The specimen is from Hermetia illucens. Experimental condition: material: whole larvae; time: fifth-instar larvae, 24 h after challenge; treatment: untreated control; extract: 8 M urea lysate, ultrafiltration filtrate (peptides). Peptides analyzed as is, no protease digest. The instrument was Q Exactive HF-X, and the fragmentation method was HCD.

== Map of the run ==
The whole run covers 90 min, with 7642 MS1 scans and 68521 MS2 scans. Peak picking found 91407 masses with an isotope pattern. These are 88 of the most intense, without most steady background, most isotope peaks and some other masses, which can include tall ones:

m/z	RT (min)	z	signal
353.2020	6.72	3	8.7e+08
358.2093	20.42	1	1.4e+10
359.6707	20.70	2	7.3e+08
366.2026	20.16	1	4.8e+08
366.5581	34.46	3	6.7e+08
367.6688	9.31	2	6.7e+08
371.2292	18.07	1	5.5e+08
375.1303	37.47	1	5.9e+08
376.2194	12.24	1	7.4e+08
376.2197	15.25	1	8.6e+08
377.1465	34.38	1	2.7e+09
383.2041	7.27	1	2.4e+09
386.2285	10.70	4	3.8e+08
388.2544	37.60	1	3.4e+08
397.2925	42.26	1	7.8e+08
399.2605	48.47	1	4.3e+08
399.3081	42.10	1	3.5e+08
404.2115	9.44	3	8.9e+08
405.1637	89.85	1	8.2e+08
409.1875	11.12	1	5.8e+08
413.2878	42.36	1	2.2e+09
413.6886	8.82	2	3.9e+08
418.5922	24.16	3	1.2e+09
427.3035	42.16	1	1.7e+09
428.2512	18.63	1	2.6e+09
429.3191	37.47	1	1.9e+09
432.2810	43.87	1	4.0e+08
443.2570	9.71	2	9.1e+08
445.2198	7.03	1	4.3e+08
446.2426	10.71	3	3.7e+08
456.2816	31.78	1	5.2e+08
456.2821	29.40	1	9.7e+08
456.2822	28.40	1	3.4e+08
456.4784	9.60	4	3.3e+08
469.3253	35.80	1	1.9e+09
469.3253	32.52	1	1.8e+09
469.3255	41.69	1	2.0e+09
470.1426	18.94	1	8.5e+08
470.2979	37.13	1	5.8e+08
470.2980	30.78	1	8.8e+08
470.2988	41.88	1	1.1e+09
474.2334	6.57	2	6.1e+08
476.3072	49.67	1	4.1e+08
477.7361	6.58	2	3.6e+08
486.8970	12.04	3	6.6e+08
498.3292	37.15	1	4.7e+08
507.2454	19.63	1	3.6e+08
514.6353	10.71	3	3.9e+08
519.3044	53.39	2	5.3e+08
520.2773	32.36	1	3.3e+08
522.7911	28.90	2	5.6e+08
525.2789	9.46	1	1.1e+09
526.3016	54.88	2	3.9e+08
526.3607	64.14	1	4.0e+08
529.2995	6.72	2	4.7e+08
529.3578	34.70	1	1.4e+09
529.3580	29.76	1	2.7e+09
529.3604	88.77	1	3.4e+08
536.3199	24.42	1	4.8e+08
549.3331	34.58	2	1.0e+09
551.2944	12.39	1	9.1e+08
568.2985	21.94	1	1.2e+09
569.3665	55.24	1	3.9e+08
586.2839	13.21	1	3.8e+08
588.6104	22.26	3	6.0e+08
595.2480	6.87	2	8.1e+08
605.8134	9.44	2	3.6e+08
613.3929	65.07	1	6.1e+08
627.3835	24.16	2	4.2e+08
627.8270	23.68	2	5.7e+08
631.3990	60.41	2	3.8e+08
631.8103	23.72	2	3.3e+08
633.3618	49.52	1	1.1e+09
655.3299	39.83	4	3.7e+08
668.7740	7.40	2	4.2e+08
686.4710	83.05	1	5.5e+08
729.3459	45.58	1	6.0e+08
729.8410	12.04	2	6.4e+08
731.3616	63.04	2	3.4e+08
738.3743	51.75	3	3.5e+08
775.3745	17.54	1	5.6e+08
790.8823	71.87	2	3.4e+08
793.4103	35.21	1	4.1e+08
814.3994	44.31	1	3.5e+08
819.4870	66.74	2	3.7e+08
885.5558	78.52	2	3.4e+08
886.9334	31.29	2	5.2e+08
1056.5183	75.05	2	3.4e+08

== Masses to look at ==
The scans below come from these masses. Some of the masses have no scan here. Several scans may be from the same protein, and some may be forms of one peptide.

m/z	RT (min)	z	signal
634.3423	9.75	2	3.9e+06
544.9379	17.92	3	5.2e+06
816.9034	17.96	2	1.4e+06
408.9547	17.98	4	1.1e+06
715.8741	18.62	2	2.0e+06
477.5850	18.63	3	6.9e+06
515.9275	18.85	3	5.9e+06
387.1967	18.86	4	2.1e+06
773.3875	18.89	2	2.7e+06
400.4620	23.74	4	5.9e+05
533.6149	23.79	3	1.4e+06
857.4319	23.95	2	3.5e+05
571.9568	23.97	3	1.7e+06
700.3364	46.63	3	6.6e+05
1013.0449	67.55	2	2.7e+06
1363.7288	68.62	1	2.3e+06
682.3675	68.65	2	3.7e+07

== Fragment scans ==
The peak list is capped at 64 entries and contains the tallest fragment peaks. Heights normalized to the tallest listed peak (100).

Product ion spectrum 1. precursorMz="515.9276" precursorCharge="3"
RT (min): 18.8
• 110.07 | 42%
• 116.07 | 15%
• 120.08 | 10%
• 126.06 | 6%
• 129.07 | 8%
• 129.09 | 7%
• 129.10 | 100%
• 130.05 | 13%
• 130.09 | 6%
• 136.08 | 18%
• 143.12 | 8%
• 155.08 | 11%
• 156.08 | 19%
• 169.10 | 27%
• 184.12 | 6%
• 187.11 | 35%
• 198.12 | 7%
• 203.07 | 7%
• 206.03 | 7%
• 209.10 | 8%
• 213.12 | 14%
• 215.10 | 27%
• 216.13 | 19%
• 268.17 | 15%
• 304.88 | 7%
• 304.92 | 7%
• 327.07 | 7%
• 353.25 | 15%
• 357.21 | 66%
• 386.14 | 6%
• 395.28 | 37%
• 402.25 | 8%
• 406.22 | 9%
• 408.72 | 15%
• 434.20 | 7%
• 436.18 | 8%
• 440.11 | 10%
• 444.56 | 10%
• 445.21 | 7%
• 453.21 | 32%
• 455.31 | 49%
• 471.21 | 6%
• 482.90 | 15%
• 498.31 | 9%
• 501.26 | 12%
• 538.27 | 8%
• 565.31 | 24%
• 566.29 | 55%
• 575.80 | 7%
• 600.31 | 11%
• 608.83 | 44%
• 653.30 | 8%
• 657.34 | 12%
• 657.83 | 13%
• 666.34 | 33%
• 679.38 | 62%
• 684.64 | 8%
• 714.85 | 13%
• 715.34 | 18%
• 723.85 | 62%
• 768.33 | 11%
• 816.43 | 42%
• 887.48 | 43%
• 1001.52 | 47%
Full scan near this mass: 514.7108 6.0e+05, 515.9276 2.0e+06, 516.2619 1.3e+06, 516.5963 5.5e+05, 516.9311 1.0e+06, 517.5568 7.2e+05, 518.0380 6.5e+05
Candidate: VDDSKNAHIIRYD
Reliability: 0.99
Close rivals: none in contention
Protein: Uncharacterized protein (HERILL_LOCUS6158, A0A7R8UNF1)
Fragment annotation:
• 110.07 | 42% immonium H
• 116.07 | 15% unknown
• 120.08 | 10% unknown
• 126.06 | 6% unknown
• 129.07 | 8% unknown
• 129.09 | 7% unknown
• 129.10 | 100% unknown
• 130.05 | 13% unknown
• 130.09 | 6% unknown
• 136.08 | 18% immonium Y
• 143.12 | 8% unknown
• 155.08 | 11% unknown
• 156.08 | 19% unknown
• 169.10 | 27% unknown
• 184.12 | 6% unknown
• 187.11 | 35% a2
• 198.12 | 7% int SK-H2O
• 203.07 | 7% int DS
• 206.03 | 7% unknown
• 209.10 | 8% int AH
• 213.12 | 14% unknown
• 215.10 | 27% b2
• 216.13 | 19% int SK
• 268.17 | 15% unknown
• 304.88 | 7% unknown
• 304.92 | 7% unknown
• 327.07 | 7% unknown
• 353.25 | 15% unknown
• 357.21 | 66% unknown
• 386.14 | 6% unknown
• 395.28 | 37% unknown
• 402.25 | 8% unknown
• 406.22 | 9% y10³⁺
• 408.72 | 15% y6²⁺
• 434.20 | 7% b8²⁺
• 436.18 | 8% y3-NH3
• 440.11 | 10% unknown
• 444.56 | 10% y11³⁺
• 445.21 | 7% int DSKN
• 453.21 | 32% y3
• 455.31 | 49% unknown
• 471.21 | 6% unknown
• 482.90 | 15% y12³⁺
• 498.31 | 9% unknown
• 501.26 | 12% y8²⁺
• 538.27 | 8% unknown
• 565.31 | 24% y9²⁺
• 566.29 | 55% y4
• 575.80 | 7% unknown
• 600.31 | 11% y10-NH3²⁺
• 608.83 | 44% y10²⁺
• 653.30 | 8% unknown
• 657.34 | 12% y11-H2O²⁺
• 657.83 | 13% y11-NH3²⁺
• 666.34 | 33% y11²⁺
• 679.38 | 62% y5
• 684.64 | 8% unknown
• 714.85 | 13% y12-H2O²⁺
• 715.34 | 18% y12-NH3²⁺
• 723.85 | 62% y12²⁺
• 768.33 | 11% unknown
• 816.43 | 42% y6
• 887.48 | 43% y7
• 1001.52 | 47% y8

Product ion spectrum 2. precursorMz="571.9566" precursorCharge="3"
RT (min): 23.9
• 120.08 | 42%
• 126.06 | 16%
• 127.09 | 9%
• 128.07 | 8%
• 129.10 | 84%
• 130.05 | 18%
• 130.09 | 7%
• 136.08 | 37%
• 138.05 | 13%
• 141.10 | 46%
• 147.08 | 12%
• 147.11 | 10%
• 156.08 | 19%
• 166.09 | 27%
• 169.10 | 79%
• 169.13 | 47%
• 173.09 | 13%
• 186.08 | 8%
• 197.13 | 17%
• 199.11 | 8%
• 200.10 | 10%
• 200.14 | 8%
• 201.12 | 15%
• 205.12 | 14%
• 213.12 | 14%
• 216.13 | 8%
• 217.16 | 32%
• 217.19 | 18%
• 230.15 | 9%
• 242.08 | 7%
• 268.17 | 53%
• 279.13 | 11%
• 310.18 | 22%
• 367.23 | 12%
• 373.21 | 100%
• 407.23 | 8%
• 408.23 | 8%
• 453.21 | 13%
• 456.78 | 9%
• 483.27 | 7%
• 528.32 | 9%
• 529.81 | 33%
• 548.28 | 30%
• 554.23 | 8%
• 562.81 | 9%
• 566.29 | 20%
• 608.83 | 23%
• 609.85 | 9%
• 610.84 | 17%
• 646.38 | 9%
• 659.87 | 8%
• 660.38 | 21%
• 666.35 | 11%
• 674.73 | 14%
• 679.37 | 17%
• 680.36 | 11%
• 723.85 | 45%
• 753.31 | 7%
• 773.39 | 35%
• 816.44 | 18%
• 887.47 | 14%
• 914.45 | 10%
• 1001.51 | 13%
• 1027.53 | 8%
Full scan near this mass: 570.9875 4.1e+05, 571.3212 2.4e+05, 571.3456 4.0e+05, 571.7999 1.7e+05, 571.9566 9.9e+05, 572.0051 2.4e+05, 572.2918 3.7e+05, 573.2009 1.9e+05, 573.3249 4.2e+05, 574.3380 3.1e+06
Compared with scan 1, the neutral mass is about 168.09 Da heavier. The peaks in common include scan 1's y4, y5, y6, y7, y8, y10²⁺, y11²⁺ and y12²⁺.
Candidate: APVDDSKNAHIIRYD
Reliability: 0.99
Close rivals: none in contention
Protein: Uncharacterized protein (HERILL_LOCUS6158, A0A7R8UNF1)
Fragment annotation:
• 120.08 | 42% unknown
• 126.06 | 16% unknown
• 127.09 | 9% unknown
• 128.07 | 8% unknown
• 129.10 | 84% unknown
• 130.05 | 18% unknown
• 130.09 | 7% unknown
• 136.08 | 37% immonium Y
• 138.05 | 13% unknown
• 141.10 | 46% a2
• 147.08 | 12% unknown
• 147.11 | 10% unknown
• 156.08 | 19% unknown
• 166.09 | 27% unknown
• 169.10 | 79% b2
• 169.13 | 47% unknown
• 173.09 | 13% unknown
• 186.08 | 8% unknown
• 197.13 | 17% unknown
• 199.11 | 8% unknown
• 200.10 | 10% unknown
• 200.14 | 8% unknown
• 201.12 | 15% unknown
• 205.12 | 14% unknown
• 213.12 | 14% unknown
• 216.13 | 8% unknown
• 217.16 | 32% unknown
• 217.19 | 18% unknown
• 230.15 | 9% unknown
• 242.08 | 7% unknown
• 268.17 | 53% b3
• 279.13 | 11% unknown
• 310.18 | 22% unknown
• 367.23 | 12% unknown
• 373.21 | 100% unknown
• 407.23 | 8% unknown
• 408.23 | 8% unknown
• 453.21 | 13% y3
• 456.78 | 9% unknown
• 483.27 | 7% unknown
• 528.32 | 9% unknown
• 529.81 | 33% unknown
• 548.28 | 30% y4-H2O
• 554.23 | 8% unknown
• 562.81 | 9% unknown
• 566.29 | 20% y4
• 608.83 | 23% y10²⁺
• 609.85 | 9% unknown
• 610.84 | 17% unknown
• 646.38 | 9% unknown
• 659.87 | 8% unknown
• 660.38 | 21% unknown
• 666.35 | 11% y11²⁺
• 674.73 | 14% unknown
• 679.37 | 17% y5
• 680.36 | 11% unknown
• 723.85 | 45% y12²⁺
• 753.31 | 7% unknown
• 773.39 | 35% y13²⁺
• 816.44 | 18% y6
• 887.47 | 14% y7
• 914.45 | 10% unknown
• 1001.51 | 13% y8
• 1027.53 | 8% unknown

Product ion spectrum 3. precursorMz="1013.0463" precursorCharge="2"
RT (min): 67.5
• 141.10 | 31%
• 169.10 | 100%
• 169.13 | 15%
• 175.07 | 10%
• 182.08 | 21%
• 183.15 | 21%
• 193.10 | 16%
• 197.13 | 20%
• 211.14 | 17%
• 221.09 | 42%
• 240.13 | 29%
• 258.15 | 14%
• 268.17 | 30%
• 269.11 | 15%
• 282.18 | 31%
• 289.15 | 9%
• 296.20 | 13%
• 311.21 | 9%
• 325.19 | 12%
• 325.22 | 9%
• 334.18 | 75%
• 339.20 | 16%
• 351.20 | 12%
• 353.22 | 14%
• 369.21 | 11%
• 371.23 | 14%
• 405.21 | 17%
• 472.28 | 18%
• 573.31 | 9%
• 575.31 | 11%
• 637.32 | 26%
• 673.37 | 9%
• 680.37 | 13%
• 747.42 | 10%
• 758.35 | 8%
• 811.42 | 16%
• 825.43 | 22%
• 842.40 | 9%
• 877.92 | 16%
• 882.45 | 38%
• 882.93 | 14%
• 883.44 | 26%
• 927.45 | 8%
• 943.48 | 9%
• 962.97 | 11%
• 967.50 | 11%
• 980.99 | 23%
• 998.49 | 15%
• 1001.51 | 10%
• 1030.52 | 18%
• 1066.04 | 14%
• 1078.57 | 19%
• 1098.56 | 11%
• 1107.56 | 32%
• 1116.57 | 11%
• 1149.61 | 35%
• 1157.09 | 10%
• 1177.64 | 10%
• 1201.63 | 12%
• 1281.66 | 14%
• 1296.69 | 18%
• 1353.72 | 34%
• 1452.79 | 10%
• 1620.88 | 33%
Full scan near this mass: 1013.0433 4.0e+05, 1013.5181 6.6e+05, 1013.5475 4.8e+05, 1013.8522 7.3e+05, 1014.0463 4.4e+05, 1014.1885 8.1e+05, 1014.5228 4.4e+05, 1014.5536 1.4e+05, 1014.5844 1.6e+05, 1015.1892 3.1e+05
Candidate: GYIAPAVGPVVSAYHAPVVSA
Reliability: 0.90
Close rivals: none in contention
Protein: Cuticle protein 16.5 (HERILL_LOCUS4692, A0A7R8UJA8)
Fragment annotation:
• 141.10 | 31% unknown
• 169.10 | 100% unknown
• 169.13 | 15% unknown
• 175.07 | 10% unknown
• 182.08 | 21% unknown
• 183.15 | 21% unknown
• 193.10 | 16% a2
• 197.13 | 20% unknown
• 211.14 | 17% unknown
• 221.09 | 42% b2
• 240.13 | 29% int APA
• 258.15 | 14% y3-H2O
• 268.17 | 30% int PAV
• 269.11 | 15% unknown
• 282.18 | 31% int IAP
• 289.15 | 9% unknown
• 296.20 | 13% int PVV
• 311.21 | 9% unknown
• 325.19 | 12% int PAVG
• 325.22 | 9% unknown
• 334.18 | 75% b3
• 339.20 | 16% int APAV
• 351.20 | 12% unknown
• 353.22 | 14% int IAPA
• 369.21 | 11% unknown
• 371.23 | 14% unknown
• 405.21 | 17% b4
• 472.28 | 18% y5
• 573.31 | 9% b6
• 575.31 | 11% unknown
• 637.32 | 26% unknown
• 673.37 | 9% unknown
• 680.37 | 13% y7
• 747.42 | 10% unknown
• 758.35 | 8% unknown
• 811.42 | 16% unknown
• 825.43 | 22% y8-H2O
• 842.40 | 9% unknown
• 877.92 | 16% unknown
• 882.45 | 38% unknown
• 882.93 | 14% unknown
• 883.44 | 26% unknown
• 927.45 | 8% unknown
• 943.48 | 9% unknown
• 962.97 | 11% unknown
• 967.50 | 11% unknown
• 980.99 | 23% unknown
• 998.49 | 15% unknown
• 1001.51 | 10% y10
• 1030.52 | 18% unknown
• 1066.04 | 14% unknown
• 1078.57 | 19% unknown
• 1098.56 | 11% unknown
• 1107.56 | 32% unknown
• 1116.57 | 11% unknown
• 1149.61 | 35% unknown
• 1157.09 | 10% unknown
• 1177.64 | 10% unknown
• 1201.63 | 12% unknown
• 1281.66 | 14% unknown
• 1296.69 | 18% y13
• 1353.72 | 34% y14
• 1452.79 | 10% y15
• 1620.88 | 33% y17

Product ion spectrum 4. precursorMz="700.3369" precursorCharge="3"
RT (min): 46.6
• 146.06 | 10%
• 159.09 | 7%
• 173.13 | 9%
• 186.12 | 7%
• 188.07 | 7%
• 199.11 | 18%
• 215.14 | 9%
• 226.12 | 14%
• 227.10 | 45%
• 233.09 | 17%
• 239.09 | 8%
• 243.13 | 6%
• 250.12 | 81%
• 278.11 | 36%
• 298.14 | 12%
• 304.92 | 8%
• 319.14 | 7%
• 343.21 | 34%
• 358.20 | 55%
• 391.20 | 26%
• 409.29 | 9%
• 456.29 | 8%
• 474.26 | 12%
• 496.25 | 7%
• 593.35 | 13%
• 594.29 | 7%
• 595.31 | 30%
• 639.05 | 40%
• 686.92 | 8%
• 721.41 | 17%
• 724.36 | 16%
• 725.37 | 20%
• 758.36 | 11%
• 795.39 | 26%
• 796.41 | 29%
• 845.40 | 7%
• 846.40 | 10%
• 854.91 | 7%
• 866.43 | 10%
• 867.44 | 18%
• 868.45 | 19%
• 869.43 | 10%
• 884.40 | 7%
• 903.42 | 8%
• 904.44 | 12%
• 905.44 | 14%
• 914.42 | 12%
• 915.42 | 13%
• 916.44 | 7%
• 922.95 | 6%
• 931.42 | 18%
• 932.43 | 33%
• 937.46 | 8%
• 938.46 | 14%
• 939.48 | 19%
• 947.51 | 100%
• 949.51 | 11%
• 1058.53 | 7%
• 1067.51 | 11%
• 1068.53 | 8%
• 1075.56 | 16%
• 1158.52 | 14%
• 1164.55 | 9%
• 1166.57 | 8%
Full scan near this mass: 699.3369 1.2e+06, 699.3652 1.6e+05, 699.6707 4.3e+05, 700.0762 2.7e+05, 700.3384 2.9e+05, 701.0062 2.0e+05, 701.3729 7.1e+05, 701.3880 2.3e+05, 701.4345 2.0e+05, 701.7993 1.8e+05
Candidate: NYIADENGFQPEGAHLPRA
Reliability: 0.90
Close rivals: none in contention
Protein: Uncharacterized protein (HERILL_LOCUS6158, A0A7R8UNF1)
Fragment annotation:
• 146.06 | 10% unknown
• 159.09 | 7% unknown
• 173.13 | 9% unknown
• 186.12 | 7% unknown
• 188.07 | 7% unknown
• 199.11 | 18% unknown
• 215.14 | 9% unknown
• 226.12 | 14% unknown
• 227.10 | 45% unknown
• 233.09 | 17% unknown
• 239.09 | 8% unknown
• 243.13 | 6% unknown
• 250.12 | 81% a2
• 278.11 | 36% b2
• 298.14 | 12% unknown
• 304.92 | 8% unknown
• 319.14 | 7% int NGF
• 343.21 | 34% y3
• 358.20 | 55% unknown
• 391.20 | 26% b3
• 409.29 | 9% unknown
• 456.29 | 8% y4
• 474.26 | 12% y9²⁺
• 496.25 | 7% unknown
• 593.35 | 13% y5
• 594.29 | 7% unknown
• 595.31 | 30% unknown
• 639.05 | 40% unknown
• 686.92 | 8% unknown
• 721.41 | 17% y7
• 724.36 | 16% unknown
• 725.37 | 20% unknown
• 758.36 | 11% unknown
• 795.39 | 26% unknown
• 796.41 | 29% unknown
• 845.40 | 7% unknown
• 846.40 | 10% y16-NH3²⁺
• 854.91 | 7% y16²⁺
• 866.43 | 10% unknown
• 867.44 | 18% unknown
• 868.45 | 19% unknown
• 869.43 | 10% unknown
• 884.40 | 7% unknown
• 903.42 | 8% unknown
• 904.44 | 12% unknown
• 905.44 | 14% unknown
• 914.42 | 12% unknown
• 915.42 | 13% unknown
• 916.44 | 7% unknown
• 922.95 | 6% unknown
• 931.42 | 18% unknown
• 932.43 | 33% unknown
• 937.46 | 8% unknown
• 938.46 | 14% unknown
• 939.48 | 19% unknown
• 947.51 | 100% y9
• 949.51 | 11% unknown
• 1058.53 | 7% y10-NH3
• 1067.51 | 11% unknown
• 1068.53 | 8% unknown
• 1075.56 | 16% y10
• 1158.52 | 14% unknown
• 1164.55 | 9% unknown
• 1166.57 | 8% unknown

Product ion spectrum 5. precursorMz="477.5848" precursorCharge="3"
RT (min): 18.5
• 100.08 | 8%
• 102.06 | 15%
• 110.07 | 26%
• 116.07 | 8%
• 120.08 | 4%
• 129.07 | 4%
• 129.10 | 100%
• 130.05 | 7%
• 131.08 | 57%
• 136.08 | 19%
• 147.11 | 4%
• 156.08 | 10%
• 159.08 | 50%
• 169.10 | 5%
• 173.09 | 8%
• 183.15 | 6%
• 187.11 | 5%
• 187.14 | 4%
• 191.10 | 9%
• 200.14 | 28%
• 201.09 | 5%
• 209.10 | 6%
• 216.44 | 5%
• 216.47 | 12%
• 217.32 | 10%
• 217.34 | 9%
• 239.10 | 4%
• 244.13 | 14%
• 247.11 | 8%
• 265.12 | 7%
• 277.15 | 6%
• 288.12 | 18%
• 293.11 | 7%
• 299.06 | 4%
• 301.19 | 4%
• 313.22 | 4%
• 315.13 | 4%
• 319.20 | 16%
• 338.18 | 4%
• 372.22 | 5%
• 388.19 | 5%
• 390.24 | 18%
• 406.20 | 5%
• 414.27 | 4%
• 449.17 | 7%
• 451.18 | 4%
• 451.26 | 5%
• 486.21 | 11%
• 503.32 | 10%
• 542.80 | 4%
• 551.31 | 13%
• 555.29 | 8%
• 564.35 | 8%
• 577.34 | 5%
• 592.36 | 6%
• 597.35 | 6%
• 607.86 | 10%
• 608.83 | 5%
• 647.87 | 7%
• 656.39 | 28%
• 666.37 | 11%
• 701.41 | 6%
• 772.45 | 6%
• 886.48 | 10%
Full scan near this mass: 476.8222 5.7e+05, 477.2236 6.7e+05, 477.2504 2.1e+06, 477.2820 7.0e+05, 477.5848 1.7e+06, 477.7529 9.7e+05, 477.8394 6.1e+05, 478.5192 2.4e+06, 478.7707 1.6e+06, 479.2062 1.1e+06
Relative to scan 1, this peptide measures about 115.03 Da lighter. Moved by the same mass: scan 1's y3 to 338.18 (y2 here), y4 to 451.26 (y3 here), y5 to 564.35 (y4 here), y6 to 701.41 (y5 here), y7 to 772.45 (y6 here).
Candidate: VDDSKNAHIIRY
Reliability: 0.99
Close rivals: none in contention
Protein: Uncharacterized protein (HERILL_LOCUS6158, A0A7R8UNF1)
Fragment annotation:
• 100.08 | 8% unknown
• 102.06 | 15% unknown
• 110.07 | 26% immonium H
• 116.07 | 8% unknown
• 120.08 | 4% unknown
• 129.07 | 4% unknown
• 129.10 | 100% unknown
• 130.05 | 7% unknown
• 131.08 | 57% unknown
• 136.08 | 19% immonium Y
• 147.11 | 4% unknown
• 156.08 | 10% unknown
• 159.08 | 50% unknown
• 169.10 | 5% unknown
• 173.09 | 8% unknown
• 183.15 | 6% unknown
• 187.11 | 5% a2
• 187.14 | 4% unknown
• 191.10 | 9% unknown
• 200.14 | 28% unknown
• 201.09 | 5% unknown
• 209.10 | 6% unknown
• 216.44 | 5% unknown
• 216.47 | 12% unknown
• 217.32 | 10% unknown
• 217.34 | 9% unknown
• 239.10 | 4% unknown
• 244.13 | 14% unknown
• 247.11 | 8% unknown
• 265.12 | 7% unknown
• 277.15 | 6% unknown
• 288.12 | 18% unknown
• 293.11 | 7% unknown
• 299.06 | 4% unknown
• 301.19 | 4% unknown
• 313.22 | 4% unknown
• 315.13 | 4% unknown
• 319.20 | 16% unknown
• 338.18 | 4% y2
• 372.22 | 5% unknown
• 388.19 | 5% unknown
• 390.24 | 18% unknown
• 406.20 | 5% unknown
• 414.27 | 4% unknown
• 449.17 | 7% unknown
• 451.18 | 4% unknown
• 451.26 | 5% y3
• 486.21 | 11% unknown
• 503.32 | 10% unknown
• 542.80 | 4% y9-NH3²⁺
• 551.31 | 13% y9²⁺
• 555.29 | 8% unknown
• 564.35 | 8% y4
• 577.34 | 5% unknown
• 592.36 | 6% unknown
• 597.35 | 6% unknown
• 607.86 | 10% unknown
• 608.83 | 5% y10²⁺
• 647.87 | 7% unknown
• 656.39 | 28% unknown
• 666.37 | 11% unknown
• 701.41 | 6% y5
• 772.45 | 6% y6
• 886.48 | 10% y7

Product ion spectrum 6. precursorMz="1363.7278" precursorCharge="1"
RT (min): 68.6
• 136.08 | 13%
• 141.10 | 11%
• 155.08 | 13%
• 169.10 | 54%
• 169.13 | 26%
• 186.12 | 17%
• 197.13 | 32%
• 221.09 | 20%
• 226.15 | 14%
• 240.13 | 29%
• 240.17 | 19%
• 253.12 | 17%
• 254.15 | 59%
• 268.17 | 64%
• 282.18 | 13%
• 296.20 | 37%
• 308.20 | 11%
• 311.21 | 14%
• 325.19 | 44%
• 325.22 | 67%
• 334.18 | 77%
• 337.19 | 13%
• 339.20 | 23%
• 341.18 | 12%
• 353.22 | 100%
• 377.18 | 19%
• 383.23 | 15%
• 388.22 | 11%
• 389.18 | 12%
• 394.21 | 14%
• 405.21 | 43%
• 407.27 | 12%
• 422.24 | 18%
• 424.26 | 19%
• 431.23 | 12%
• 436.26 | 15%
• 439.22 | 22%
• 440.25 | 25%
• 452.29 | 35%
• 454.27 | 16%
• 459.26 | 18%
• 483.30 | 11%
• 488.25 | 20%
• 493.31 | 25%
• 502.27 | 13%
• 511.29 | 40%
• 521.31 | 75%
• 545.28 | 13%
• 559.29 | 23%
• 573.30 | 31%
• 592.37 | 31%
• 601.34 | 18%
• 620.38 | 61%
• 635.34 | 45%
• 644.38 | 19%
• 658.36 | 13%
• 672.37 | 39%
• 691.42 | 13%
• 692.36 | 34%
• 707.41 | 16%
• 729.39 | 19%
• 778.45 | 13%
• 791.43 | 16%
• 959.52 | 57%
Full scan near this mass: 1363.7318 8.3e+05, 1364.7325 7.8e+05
Compared with scan 3, the neutral mass is about 661.36 Da lighter. Shared peaks include that scan's b2, b3, b4 and b6. Moved by the same mass: scan 3's y13 to 635.34 (y6 here), y14 to 692.36 (y7 here), y15 to 791.43 (y8 here), y17 to 959.52 (y10 here).
Candidate: GYIAPAVGPVVSAY
Reliability: 0.99
Close rivals: none in contention
Protein: Cuticle protein 16.5 (HERILL_LOCUS4692, A0A7R8UJA8)
Fragment annotation:
• 136.08 | 13% immonium Y
• 141.10 | 11% unknown
• 155.08 | 13% unknown
• 169.10 | 54% unknown
• 169.13 | 26% unknown
• 186.12 | 17% unknown
• 197.13 | 32% unknown
• 221.09 | 20% b2
• 226.15 | 14% unknown
• 240.13 | 29% int APA
• 240.17 | 19% unknown
• 253.12 | 17% y2
• 254.15 | 59% int VGP
• 268.17 | 64% int PAV
• 282.18 | 13% int IAP
• 296.20 | 37% int PVV
• 308.20 | 11% unknown
• 311.21 | 14% unknown
• 325.19 | 44% int PAVG
• 325.22 | 67% unknown
• 334.18 | 77% b3
• 337.19 | 13% unknown
• 339.20 | 23% int APAV
• 341.18 | 12% unknown
• 353.22 | 100% int IAPA
• 377.18 | 19% unknown
• 383.23 | 15% int PVVS
• 388.22 | 11% unknown
• 389.18 | 12% unknown
• 394.21 | 14% unknown
• 405.21 | 43% b4
• 407.27 | 12% unknown
• 422.24 | 18% int PAVGP
• 424.26 | 19% unknown
• 431.23 | 12% unknown
• 436.26 | 15% unknown
• 439.22 | 22% y4
• 440.25 | 25% unknown
• 452.29 | 35% unknown
• 454.27 | 16% int PVVSA
• 459.26 | 18% unknown
• 483.30 | 11% unknown
• 488.25 | 20% unknown
• 493.31 | 25% unknown
• 502.27 | 13% b5
• 511.29 | 40% unknown
• 521.31 | 75% int PAVGPV
• 545.28 | 13% unknown
• 559.29 | 23% unknown
• 573.30 | 31% b6
• 592.37 | 31% unknown
• 601.34 | 18% unknown
• 620.38 | 61% unknown
• 635.34 | 45% y6
• 644.38 | 19% a7
• 658.36 | 13% unknown
• 672.37 | 39% b7
• 691.42 | 13% unknown
• 692.36 | 34% y7
• 707.41 | 16% unknown
• 729.39 | 19% b8
• 778.45 | 13% unknown
• 791.43 | 16% y8
• 959.52 | 57% y10

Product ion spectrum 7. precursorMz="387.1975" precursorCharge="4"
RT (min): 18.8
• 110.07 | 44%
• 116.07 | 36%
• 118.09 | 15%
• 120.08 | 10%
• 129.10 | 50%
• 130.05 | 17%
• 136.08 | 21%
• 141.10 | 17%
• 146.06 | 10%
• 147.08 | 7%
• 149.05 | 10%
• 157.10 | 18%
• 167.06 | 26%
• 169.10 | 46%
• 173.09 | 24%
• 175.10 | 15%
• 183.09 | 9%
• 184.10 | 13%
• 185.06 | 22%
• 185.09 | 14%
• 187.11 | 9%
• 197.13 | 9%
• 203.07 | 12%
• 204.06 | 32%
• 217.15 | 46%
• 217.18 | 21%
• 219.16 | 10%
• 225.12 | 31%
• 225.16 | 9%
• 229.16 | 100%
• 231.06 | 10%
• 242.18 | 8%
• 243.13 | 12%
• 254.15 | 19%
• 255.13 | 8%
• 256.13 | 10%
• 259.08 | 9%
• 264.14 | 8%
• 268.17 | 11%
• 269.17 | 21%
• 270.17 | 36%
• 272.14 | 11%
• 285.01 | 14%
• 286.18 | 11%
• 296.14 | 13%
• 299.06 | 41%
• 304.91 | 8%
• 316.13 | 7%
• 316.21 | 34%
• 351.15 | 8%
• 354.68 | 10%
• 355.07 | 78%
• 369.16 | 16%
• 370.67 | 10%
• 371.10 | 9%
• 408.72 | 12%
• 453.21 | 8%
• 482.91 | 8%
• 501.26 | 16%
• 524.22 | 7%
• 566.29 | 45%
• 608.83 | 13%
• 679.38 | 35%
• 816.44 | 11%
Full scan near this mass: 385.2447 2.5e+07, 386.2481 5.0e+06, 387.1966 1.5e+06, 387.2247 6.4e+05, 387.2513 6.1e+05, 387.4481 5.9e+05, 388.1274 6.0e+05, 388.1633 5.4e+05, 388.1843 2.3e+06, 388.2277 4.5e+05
Same neutral mass as scan 1, at another charge and at about the same time. Recurring here: scan 1's y3, y4, y5, y6, y6²⁺, y8²⁺, y10²⁺ and y12³⁺.
Candidate: VDDSKNAHIIRYD
Reliability: 0.99
Close rivals: none in contention
Protein: Uncharacterized protein (HERILL_LOCUS6158, A0A7R8UNF1)
Fragment annotation:
• 110.07 | 44% immonium H
• 116.07 | 36% unknown
• 118.09 | 15% unknown
• 120.08 | 10% unknown
• 129.10 | 50% unknown
• 130.05 | 17% unknown
• 136.08 | 21% immonium Y
• 141.10 | 17% unknown
• 146.06 | 10% unknown
• 147.08 | 7% unknown
• 149.05 | 10% unknown
• 157.10 | 18% unknown
• 167.06 | 26% unknown
• 169.10 | 46% unknown
• 173.09 | 24% unknown
• 175.10 | 15% unknown
• 183.09 | 9% unknown
• 184.10 | 13% unknown
• 185.06 | 22% unknown
• 185.09 | 14% unknown
• 187.11 | 9% a2
• 197.13 | 9% unknown
• 203.07 | 12% unknown
• 204.06 | 32% unknown
• 217.15 | 46% unknown
• 217.18 | 21% unknown
• 219.16 | 10% unknown
• 225.12 | 31% unknown
• 225.16 | 9% unknown
• 229.16 | 100% unknown
• 231.06 | 10% unknown
• 242.18 | 8% unknown
• 243.13 | 12% unknown
• 254.15 | 19% unknown
• 255.13 | 8% unknown
• 256.13 | 10% unknown
• 259.08 | 9% unknown
• 264.14 | 8% unknown
• 268.17 | 11% unknown
• 269.17 | 21% unknown
• 270.17 | 36% unknown
• 272.14 | 11% unknown
• 285.01 | 14% unknown
• 286.18 | 11% unknown
• 296.14 | 13% unknown
• 299.06 | 41% unknown
• 304.91 | 8% unknown
• 316.13 | 7% unknown
• 316.21 | 34% unknown
• 351.15 | 8% unknown
• 354.68 | 10% unknown
• 355.07 | 78% unknown
• 369.16 | 16% unknown
• 370.67 | 10% unknown
• 371.10 | 9% unknown
• 408.72 | 12% y6²⁺
• 453.21 | 8% y3
• 482.91 | 8% y12³⁺
• 501.26 | 16% y8²⁺
• 524.22 | 7% unknown
• 566.29 | 45% y4
• 608.83 | 13% y10²⁺
• 679.38 | 35% y5
• 816.44 | 11% y6

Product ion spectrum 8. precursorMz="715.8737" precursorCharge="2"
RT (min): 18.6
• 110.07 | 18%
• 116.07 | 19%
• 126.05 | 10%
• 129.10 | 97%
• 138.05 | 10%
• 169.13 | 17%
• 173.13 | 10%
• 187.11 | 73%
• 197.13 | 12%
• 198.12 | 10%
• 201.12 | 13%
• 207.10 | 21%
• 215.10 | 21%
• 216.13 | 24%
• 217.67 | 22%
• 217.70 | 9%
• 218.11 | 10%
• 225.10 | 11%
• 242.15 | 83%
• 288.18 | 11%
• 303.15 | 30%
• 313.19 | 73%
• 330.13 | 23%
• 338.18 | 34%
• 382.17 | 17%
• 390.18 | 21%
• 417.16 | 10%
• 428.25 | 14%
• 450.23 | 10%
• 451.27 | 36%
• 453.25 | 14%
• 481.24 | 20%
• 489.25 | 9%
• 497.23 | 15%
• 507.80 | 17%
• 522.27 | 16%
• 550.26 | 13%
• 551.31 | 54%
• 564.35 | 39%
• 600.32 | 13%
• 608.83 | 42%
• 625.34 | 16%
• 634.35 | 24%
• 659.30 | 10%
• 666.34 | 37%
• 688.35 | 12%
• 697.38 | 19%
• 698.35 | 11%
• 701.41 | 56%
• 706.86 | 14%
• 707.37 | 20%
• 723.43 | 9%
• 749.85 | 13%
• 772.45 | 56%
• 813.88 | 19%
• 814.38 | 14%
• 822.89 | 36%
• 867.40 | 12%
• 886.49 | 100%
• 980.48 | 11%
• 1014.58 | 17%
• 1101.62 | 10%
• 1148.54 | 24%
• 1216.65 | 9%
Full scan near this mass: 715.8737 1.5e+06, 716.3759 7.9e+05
The same neutral mass as scan 5, in a different charge state and at about the same time. Recurring here: that scan's y2, y3, y4, y5, y6, y7, y9²⁺ and y10²⁺.
Candidate: VDDSKNAHIIRY
Reliability: 0.99
Close rivals: none in contention
Protein: Uncharacterized protein (HERILL_LOCUS6158, A0A7R8UNF1)
Fragment annotation:
• 110.07 | 18% immonium H
• 116.07 | 19% unknown
• 126.05 | 10% unknown
• 129.10 | 97% unknown
• 138.05 | 10% unknown
• 169.13 | 17% unknown
• 173.13 | 10% unknown
• 187.11 | 73% a2
• 197.13 | 12% unknown
• 198.12 | 10% int SK-H2O
• 201.12 | 13% unknown
• 207.10 | 21% unknown
• 215.10 | 21% b2
• 216.13 | 24% int SK
• 217.67 | 22% unknown
• 217.70 | 9% unknown
• 218.11 | 10% unknown
• 225.10 | 11% unknown
• 242.15 | 83% unknown
• 288.18 | 11% unknown
• 303.15 | 30% unknown
• 313.19 | 73% unknown
• 330.13 | 23% b3
• 338.18 | 34% y2
• 382.17 | 17% unknown
• 390.18 | 21% unknown
• 417.16 | 10% b4
• 428.25 | 14% unknown
• 450.23 | 10% unknown
• 451.27 | 36% y3
• 453.25 | 14% unknown
• 481.24 | 20% unknown
• 489.25 | 9% unknown
• 497.23 | 15% unknown
• 507.80 | 17% y8²⁺
• 522.27 | 16% unknown
• 550.26 | 13% unknown
• 551.31 | 54% y9²⁺
• 564.35 | 39% y4
• 600.32 | 13% unknown
• 608.83 | 42% y10²⁺
• 625.34 | 16% b11²⁺
• 634.35 | 24% unknown
• 659.30 | 10% b6
• 666.34 | 37% y11²⁺
• 688.35 | 12% unknown
• 697.38 | 19% unknown
• 698.35 | 11% unknown
• 701.41 | 56% y5
• 706.86 | 14% unknown
• 707.37 | 20% prec-NH3²⁺
• 723.43 | 9% unknown
• 749.85 | 13% unknown
• 772.45 | 56% y6
• 813.88 | 19% unknown
• 814.38 | 14% unknown
• 822.89 | 36% unknown
• 867.40 | 12% b8
• 886.49 | 100% y7
• 980.48 | 11% b9
• 1014.58 | 17% y8
• 1101.62 | 10% y9
• 1148.54 | 24% unknown
• 1216.65 | 9% y10

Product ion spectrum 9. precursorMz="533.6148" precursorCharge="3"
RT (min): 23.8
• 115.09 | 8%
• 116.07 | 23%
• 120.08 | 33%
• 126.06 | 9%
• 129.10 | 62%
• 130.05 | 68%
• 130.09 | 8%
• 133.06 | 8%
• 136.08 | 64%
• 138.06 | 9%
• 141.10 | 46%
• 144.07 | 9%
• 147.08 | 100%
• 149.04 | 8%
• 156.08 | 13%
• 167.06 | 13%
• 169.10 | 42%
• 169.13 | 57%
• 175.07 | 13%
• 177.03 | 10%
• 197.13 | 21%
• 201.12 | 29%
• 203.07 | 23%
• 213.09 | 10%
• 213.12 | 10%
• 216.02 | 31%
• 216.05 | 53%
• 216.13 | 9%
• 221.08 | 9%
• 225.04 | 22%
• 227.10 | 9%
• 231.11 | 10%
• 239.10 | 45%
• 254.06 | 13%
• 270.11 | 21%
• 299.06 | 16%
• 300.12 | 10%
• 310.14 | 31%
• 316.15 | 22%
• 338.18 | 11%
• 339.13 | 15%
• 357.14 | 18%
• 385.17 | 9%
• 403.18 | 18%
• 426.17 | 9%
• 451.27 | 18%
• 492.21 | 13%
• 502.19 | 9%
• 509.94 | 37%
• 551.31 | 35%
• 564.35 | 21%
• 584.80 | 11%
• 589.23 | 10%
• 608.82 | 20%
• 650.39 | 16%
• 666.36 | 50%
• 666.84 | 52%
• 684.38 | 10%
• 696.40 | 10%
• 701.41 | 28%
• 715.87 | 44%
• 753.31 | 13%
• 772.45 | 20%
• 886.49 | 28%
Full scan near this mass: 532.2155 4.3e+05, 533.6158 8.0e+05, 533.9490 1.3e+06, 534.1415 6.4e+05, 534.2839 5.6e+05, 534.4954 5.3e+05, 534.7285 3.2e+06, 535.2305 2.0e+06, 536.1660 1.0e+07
Compared with scan 2, this peptide measures about 115.03 Da lighter. The peaks in common include that scan's b2. Shifted by that mass: that scan's y3 to 338.18 (y2 here), y4 to 451.27 (y3 here), y5 to 564.35 (y4 here), y6 to 701.41 (y5 here), y7 to 772.45 (y6 here).
Candidate: APVDDSKNAHIIRY
Reliability: 0.99
Close rivals: none in contention
Protein: Uncharacterized protein (HERILL_LOCUS6158, A0A7R8UNF1)
Fragment annotation:
• 115.09 | 8% unknown
• 116.07 | 23% unknown
• 120.08 | 33% unknown
• 126.06 | 9% unknown
• 129.10 | 62% unknown
• 130.05 | 68% unknown
• 130.09 | 8% unknown
• 133.06 | 8% unknown
• 136.08 | 64% immonium Y
• 138.06 | 9% unknown
• 141.10 | 46% a2
• 144.07 | 9% unknown
• 147.08 | 100% unknown
• 149.04 | 8% unknown
• 156.08 | 13% unknown
• 167.06 | 13% unknown
• 169.10 | 42% b2
• 169.13 | 57% unknown
• 175.07 | 13% unknown
• 177.03 | 10% unknown
• 197.13 | 21% unknown
• 201.12 | 29% unknown
• 203.07 | 23% unknown
• 213.09 | 10% unknown
• 213.12 | 10% unknown
• 216.02 | 31% unknown
• 216.05 | 53% unknown
• 216.13 | 9% unknown
• 221.08 | 9% unknown
• 225.04 | 22% unknown
• 227.10 | 9% unknown
• 231.11 | 10% unknown
• 239.10 | 45% unknown
• 254.06 | 13% unknown
• 270.11 | 21% unknown
• 299.06 | 16% unknown
• 300.12 | 10% unknown
• 310.14 | 31% unknown
• 316.15 | 22% unknown
• 338.18 | 11% y2
• 339.13 | 15% unknown
• 357.14 | 18% unknown
• 385.17 | 9% unknown
• 403.18 | 18% unknown
• 426.17 | 9% unknown
• 451.27 | 18% y3
• 492.21 | 13% unknown
• 502.19 | 9% unknown
• 509.94 | 37% y13³⁺
• 551.31 | 35% y9²⁺
• 564.35 | 21% y4
• 584.80 | 11% unknown
• 589.23 | 10% unknown
• 608.82 | 20% y10²⁺
• 650.39 | 16% unknown
• 666.36 | 50% unknown
• 666.84 | 52% unknown
• 684.38 | 10% y5-NH3
• 696.40 | 10% unknown
• 701.41 | 28% y5
• 715.87 | 44% y12²⁺
• 753.31 | 13% unknown
• 772.45 | 20% y6
• 886.49 | 28% y7

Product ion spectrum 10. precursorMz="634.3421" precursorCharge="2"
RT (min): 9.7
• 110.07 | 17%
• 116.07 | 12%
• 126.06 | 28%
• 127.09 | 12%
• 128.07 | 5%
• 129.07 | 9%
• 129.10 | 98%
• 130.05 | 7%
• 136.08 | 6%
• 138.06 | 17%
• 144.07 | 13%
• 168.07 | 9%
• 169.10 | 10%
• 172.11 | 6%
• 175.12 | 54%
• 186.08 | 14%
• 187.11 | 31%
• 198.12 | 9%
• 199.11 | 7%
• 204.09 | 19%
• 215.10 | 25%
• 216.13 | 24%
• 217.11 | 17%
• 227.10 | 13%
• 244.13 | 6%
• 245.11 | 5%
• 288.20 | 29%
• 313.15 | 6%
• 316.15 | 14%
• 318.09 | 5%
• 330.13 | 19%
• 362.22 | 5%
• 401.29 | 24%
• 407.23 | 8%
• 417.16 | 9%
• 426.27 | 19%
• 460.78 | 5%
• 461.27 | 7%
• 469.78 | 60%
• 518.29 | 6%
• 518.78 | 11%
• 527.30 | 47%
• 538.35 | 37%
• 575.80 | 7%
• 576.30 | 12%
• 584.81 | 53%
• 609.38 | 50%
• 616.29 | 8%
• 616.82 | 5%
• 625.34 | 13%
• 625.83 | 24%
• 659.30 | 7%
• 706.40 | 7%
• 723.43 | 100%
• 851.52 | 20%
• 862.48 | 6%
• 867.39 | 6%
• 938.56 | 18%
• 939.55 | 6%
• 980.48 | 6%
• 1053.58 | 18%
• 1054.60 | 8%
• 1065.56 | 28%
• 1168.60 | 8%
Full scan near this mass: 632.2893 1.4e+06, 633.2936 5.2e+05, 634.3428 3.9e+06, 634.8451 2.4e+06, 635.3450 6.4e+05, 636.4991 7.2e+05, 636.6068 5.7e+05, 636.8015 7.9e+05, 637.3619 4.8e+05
Compared with scan 5, this peptide measures about 163.06 Da lighter. Shifted by that mass: scan 5's y2 to 175.12 (y1 here), y3 to 288.20 (y2 here), y4 to 401.29 (y3 here), y5 to 538.35 (y4 here), y6 to 609.38 (y5 here).
Candidate: VDDSKNAHIIR
Reliability: 0.99
Close rivals: none in contention
Protein: Uncharacterized protein (HERILL_LOCUS6158, A0A7R8UNF1)
Fragment annotation:
• 110.07 | 17% immonium H
• 116.07 | 12% unknown
• 126.06 | 28% unknown
• 127.09 | 12% unknown
• 128.07 | 5% unknown
• 129.07 | 9% unknown
• 129.10 | 98% unknown
• 130.05 | 7% unknown
• 136.08 | 6% unknown
• 138.06 | 17% unknown
• 144.07 | 13% unknown
• 168.07 | 9% unknown
• 169.10 | 10% unknown
• 172.11 | 6% unknown
• 175.12 | 54% y1
• 186.08 | 14% unknown
• 187.11 | 31% a2
• 198.12 | 9% int SK-H2O
• 199.11 | 7% unknown
• 204.09 | 19% unknown
• 215.10 | 25% b2
• 216.13 | 24% int SK
• 217.11 | 17% unknown
• 227.10 | 13% unknown
• 244.13 | 6% unknown
• 245.11 | 5% unknown
• 288.20 | 29% y2
• 313.15 | 6% unknown
• 316.15 | 14% unknown
• 318.09 | 5% int DDS
• 330.13 | 19% b3
• 362.22 | 5% y6²⁺
• 401.29 | 24% y3
• 407.23 | 8% unknown
• 417.16 | 9% b4
• 426.27 | 19% y7²⁺
• 460.78 | 5% y8-H2O²⁺
• 461.27 | 7% y8-NH3²⁺
• 469.78 | 60% y8²⁺
• 518.29 | 6% y9-H2O²⁺
• 518.78 | 11% y9-NH3²⁺
• 527.30 | 47% y9²⁺
• 538.35 | 37% y4
• 575.80 | 7% y10-H2O²⁺
• 576.30 | 12% y10-NH3²⁺
• 584.81 | 53% y10²⁺
• 609.38 | 50% y5
• 616.29 | 8% unknown
• 616.82 | 5% unknown
• 625.34 | 13% prec-H2O²⁺
• 625.83 | 24% prec-NH3²⁺
• 659.30 | 7% b6
• 706.40 | 7% y6-NH3
• 723.43 | 100% y6
• 851.52 | 20% y7
• 862.48 | 6% unknown
• 867.39 | 6% b8
• 938.56 | 18% y8
• 939.55 | 6% unknown
• 980.48 | 6% b9
• 1053.58 | 18% y9
• 1054.60 | 8% unknown
• 1065.56 | 28% unknown
• 1168.60 | 8% y10

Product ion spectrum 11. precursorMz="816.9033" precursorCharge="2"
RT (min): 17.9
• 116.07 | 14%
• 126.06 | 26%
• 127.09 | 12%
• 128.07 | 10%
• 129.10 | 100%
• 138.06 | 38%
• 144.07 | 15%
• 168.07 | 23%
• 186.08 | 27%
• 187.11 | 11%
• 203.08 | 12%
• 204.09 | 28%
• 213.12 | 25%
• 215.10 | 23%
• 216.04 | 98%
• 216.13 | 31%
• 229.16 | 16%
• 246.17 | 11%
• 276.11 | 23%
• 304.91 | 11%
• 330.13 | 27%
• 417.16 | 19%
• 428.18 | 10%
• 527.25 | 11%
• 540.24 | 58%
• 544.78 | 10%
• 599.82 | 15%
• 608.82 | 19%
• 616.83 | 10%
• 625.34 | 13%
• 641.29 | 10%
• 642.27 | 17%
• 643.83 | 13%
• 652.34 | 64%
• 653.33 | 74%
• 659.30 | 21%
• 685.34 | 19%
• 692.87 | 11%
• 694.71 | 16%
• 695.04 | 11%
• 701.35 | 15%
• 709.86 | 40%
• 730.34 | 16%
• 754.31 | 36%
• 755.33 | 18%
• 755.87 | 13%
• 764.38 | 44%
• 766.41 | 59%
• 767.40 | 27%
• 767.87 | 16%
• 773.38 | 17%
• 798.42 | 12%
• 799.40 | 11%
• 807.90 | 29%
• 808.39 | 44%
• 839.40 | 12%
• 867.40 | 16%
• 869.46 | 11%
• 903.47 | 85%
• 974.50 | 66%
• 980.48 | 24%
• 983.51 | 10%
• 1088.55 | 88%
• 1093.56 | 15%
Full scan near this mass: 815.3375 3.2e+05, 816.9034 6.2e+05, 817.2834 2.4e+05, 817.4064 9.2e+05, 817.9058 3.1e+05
Against scan 1, this peptide measures about 87.03 Da heavier. Recurring here: that scan's b2. Shifted by that mass: that scan's y3 to 540.24 (y4 here), y4 to 653.33 (y5 here), y5 to 766.41 (y6 here), y6 to 903.47 (y7 here), y7 to 974.50 (y8 here).
Candidate: VDDSKNAHIIRYDS
Reliability: 0.99
Close rivals: none in contention
Protein: Uncharacterized protein (HERILL_LOCUS6158, A0A7R8UNF1)
Fragment annotation:
• 116.07 | 14% unknown
• 126.06 | 26% unknown
• 127.09 | 12% unknown
• 128.07 | 10% unknown
• 129.10 | 100% unknown
• 138.06 | 38% unknown
• 144.07 | 15% unknown
• 168.07 | 23% unknown
• 186.08 | 27% unknown
• 187.11 | 11% a2
• 203.08 | 12% unknown
• 204.09 | 28% unknown
• 213.12 | 25% unknown
• 215.10 | 23% b2
• 216.04 | 98% unknown
• 216.13 | 31% int SK
• 229.16 | 16% unknown
• 246.17 | 11% unknown
• 276.11 | 23% unknown
• 304.91 | 11% unknown
• 330.13 | 27% b3
• 417.16 | 19% b4
• 428.18 | 10% unknown
• 527.25 | 11% b5-H2O
• 540.24 | 58% y4
• 544.78 | 10% y9²⁺
• 599.82 | 15% y10-H2O²⁺
• 608.82 | 19% y10²⁺
• 616.83 | 10% b11-NH3²⁺
• 625.34 | 13% b11²⁺
• 641.29 | 10% b6-H2O
• 642.27 | 17% b6-NH3
• 643.83 | 13% y11-NH3²⁺
• 652.34 | 64% y11²⁺
• 653.33 | 74% y5
• 659.30 | 21% b6
• 685.34 | 19% unknown
• 692.87 | 11% unknown
• 694.71 | 16% unknown
• 695.04 | 11% unknown
• 701.35 | 15% y12-NH3²⁺
• 709.86 | 40% y12²⁺
• 730.34 | 16% b7
• 754.31 | 36% unknown
• 755.33 | 18% unknown
• 755.87 | 13% b13-NH3²⁺
• 764.38 | 44% b13²⁺
• 766.41 | 59% y6
• 767.40 | 27% unknown
• 767.87 | 16% unknown
• 773.38 | 17% unknown
• 798.42 | 12% unknown
• 799.40 | 11% unknown
• 807.90 | 29% prec-H2O²⁺
• 808.39 | 44% prec-NH3²⁺
• 839.40 | 12% a8
• 867.40 | 16% b8
• 869.46 | 11% unknown
• 903.47 | 85% y7
• 974.50 | 66% y8
• 980.48 | 24% b9
• 983.51 | 10% unknown
• 1088.55 | 88% y9
• 1093.56 | 15% b10

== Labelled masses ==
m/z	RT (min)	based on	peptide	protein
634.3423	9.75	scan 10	VDDSKNAHIIR	Uncharacterized protein (A0A7R8UNF1)
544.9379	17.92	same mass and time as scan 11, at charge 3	VDDSKNAHIIRYDS	Uncharacterized protein (A0A7R8UNF1)
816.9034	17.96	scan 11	VDDSKNAHIIRYDS	Uncharacterized protein (A0A7R8UNF1)
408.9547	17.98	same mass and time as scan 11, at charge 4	VDDSKNAHIIRYDS	Uncharacterized protein (A0A7R8UNF1)
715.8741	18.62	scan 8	VDDSKNAHIIRY	Uncharacterized protein (A0A7R8UNF1)
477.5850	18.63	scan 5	VDDSKNAHIIRY	Uncharacterized protein (A0A7R8UNF1)
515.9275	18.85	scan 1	VDDSKNAHIIRYD	Uncharacterized protein (A0A7R8UNF1)
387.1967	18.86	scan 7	VDDSKNAHIIRYD	Uncharacterized protein (A0A7R8UNF1)
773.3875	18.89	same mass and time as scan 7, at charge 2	VDDSKNAHIIRYD	Uncharacterized protein (A0A7R8UNF1)
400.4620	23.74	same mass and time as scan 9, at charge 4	APVDDSKNAHIIRY	Uncharacterized protein (A0A7R8UNF1)
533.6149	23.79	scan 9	APVDDSKNAHIIRY	Uncharacterized protein (A0A7R8UNF1)
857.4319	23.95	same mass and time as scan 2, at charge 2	APVDDSKNAHIIRYD	Uncharacterized protein (A0A7R8UNF1)
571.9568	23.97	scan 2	APVDDSKNAHIIRYD	Uncharacterized protein (A0A7R8UNF1)
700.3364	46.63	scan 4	NYIADENGFQPEGAHLPRA	Uncharacterized protein (A0A7R8UNF1)
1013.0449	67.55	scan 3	GYIAPAVGPVVSAYHAPVVSA	Cuticle protein 16.5 (A0A7R8UJA8)
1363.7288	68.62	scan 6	GYIAPAVGPVVSAY	Cuticle protein 16.5 (A0A7R8UJA8)
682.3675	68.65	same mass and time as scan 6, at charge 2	GYIAPAVGPVVSAY	Cuticle protein 16.5 (A0A7R8UJA8)

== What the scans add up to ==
- Scans 1, 2, 4, 5, 7, 8, 9, 10 and 11: 7 peptides of Uncharacterized protein (HERILL_LOCUS6158, A0A7R8UNF1). These scans cover residues 17-32 and 87-105 of its 105 residues.
- Scans 3 and 6: 2 peptides of Cuticle protein 16.5 (HERILL_LOCUS4692, A0A7R8UJA8). These scans cover residues 17-37 of its 122 residues.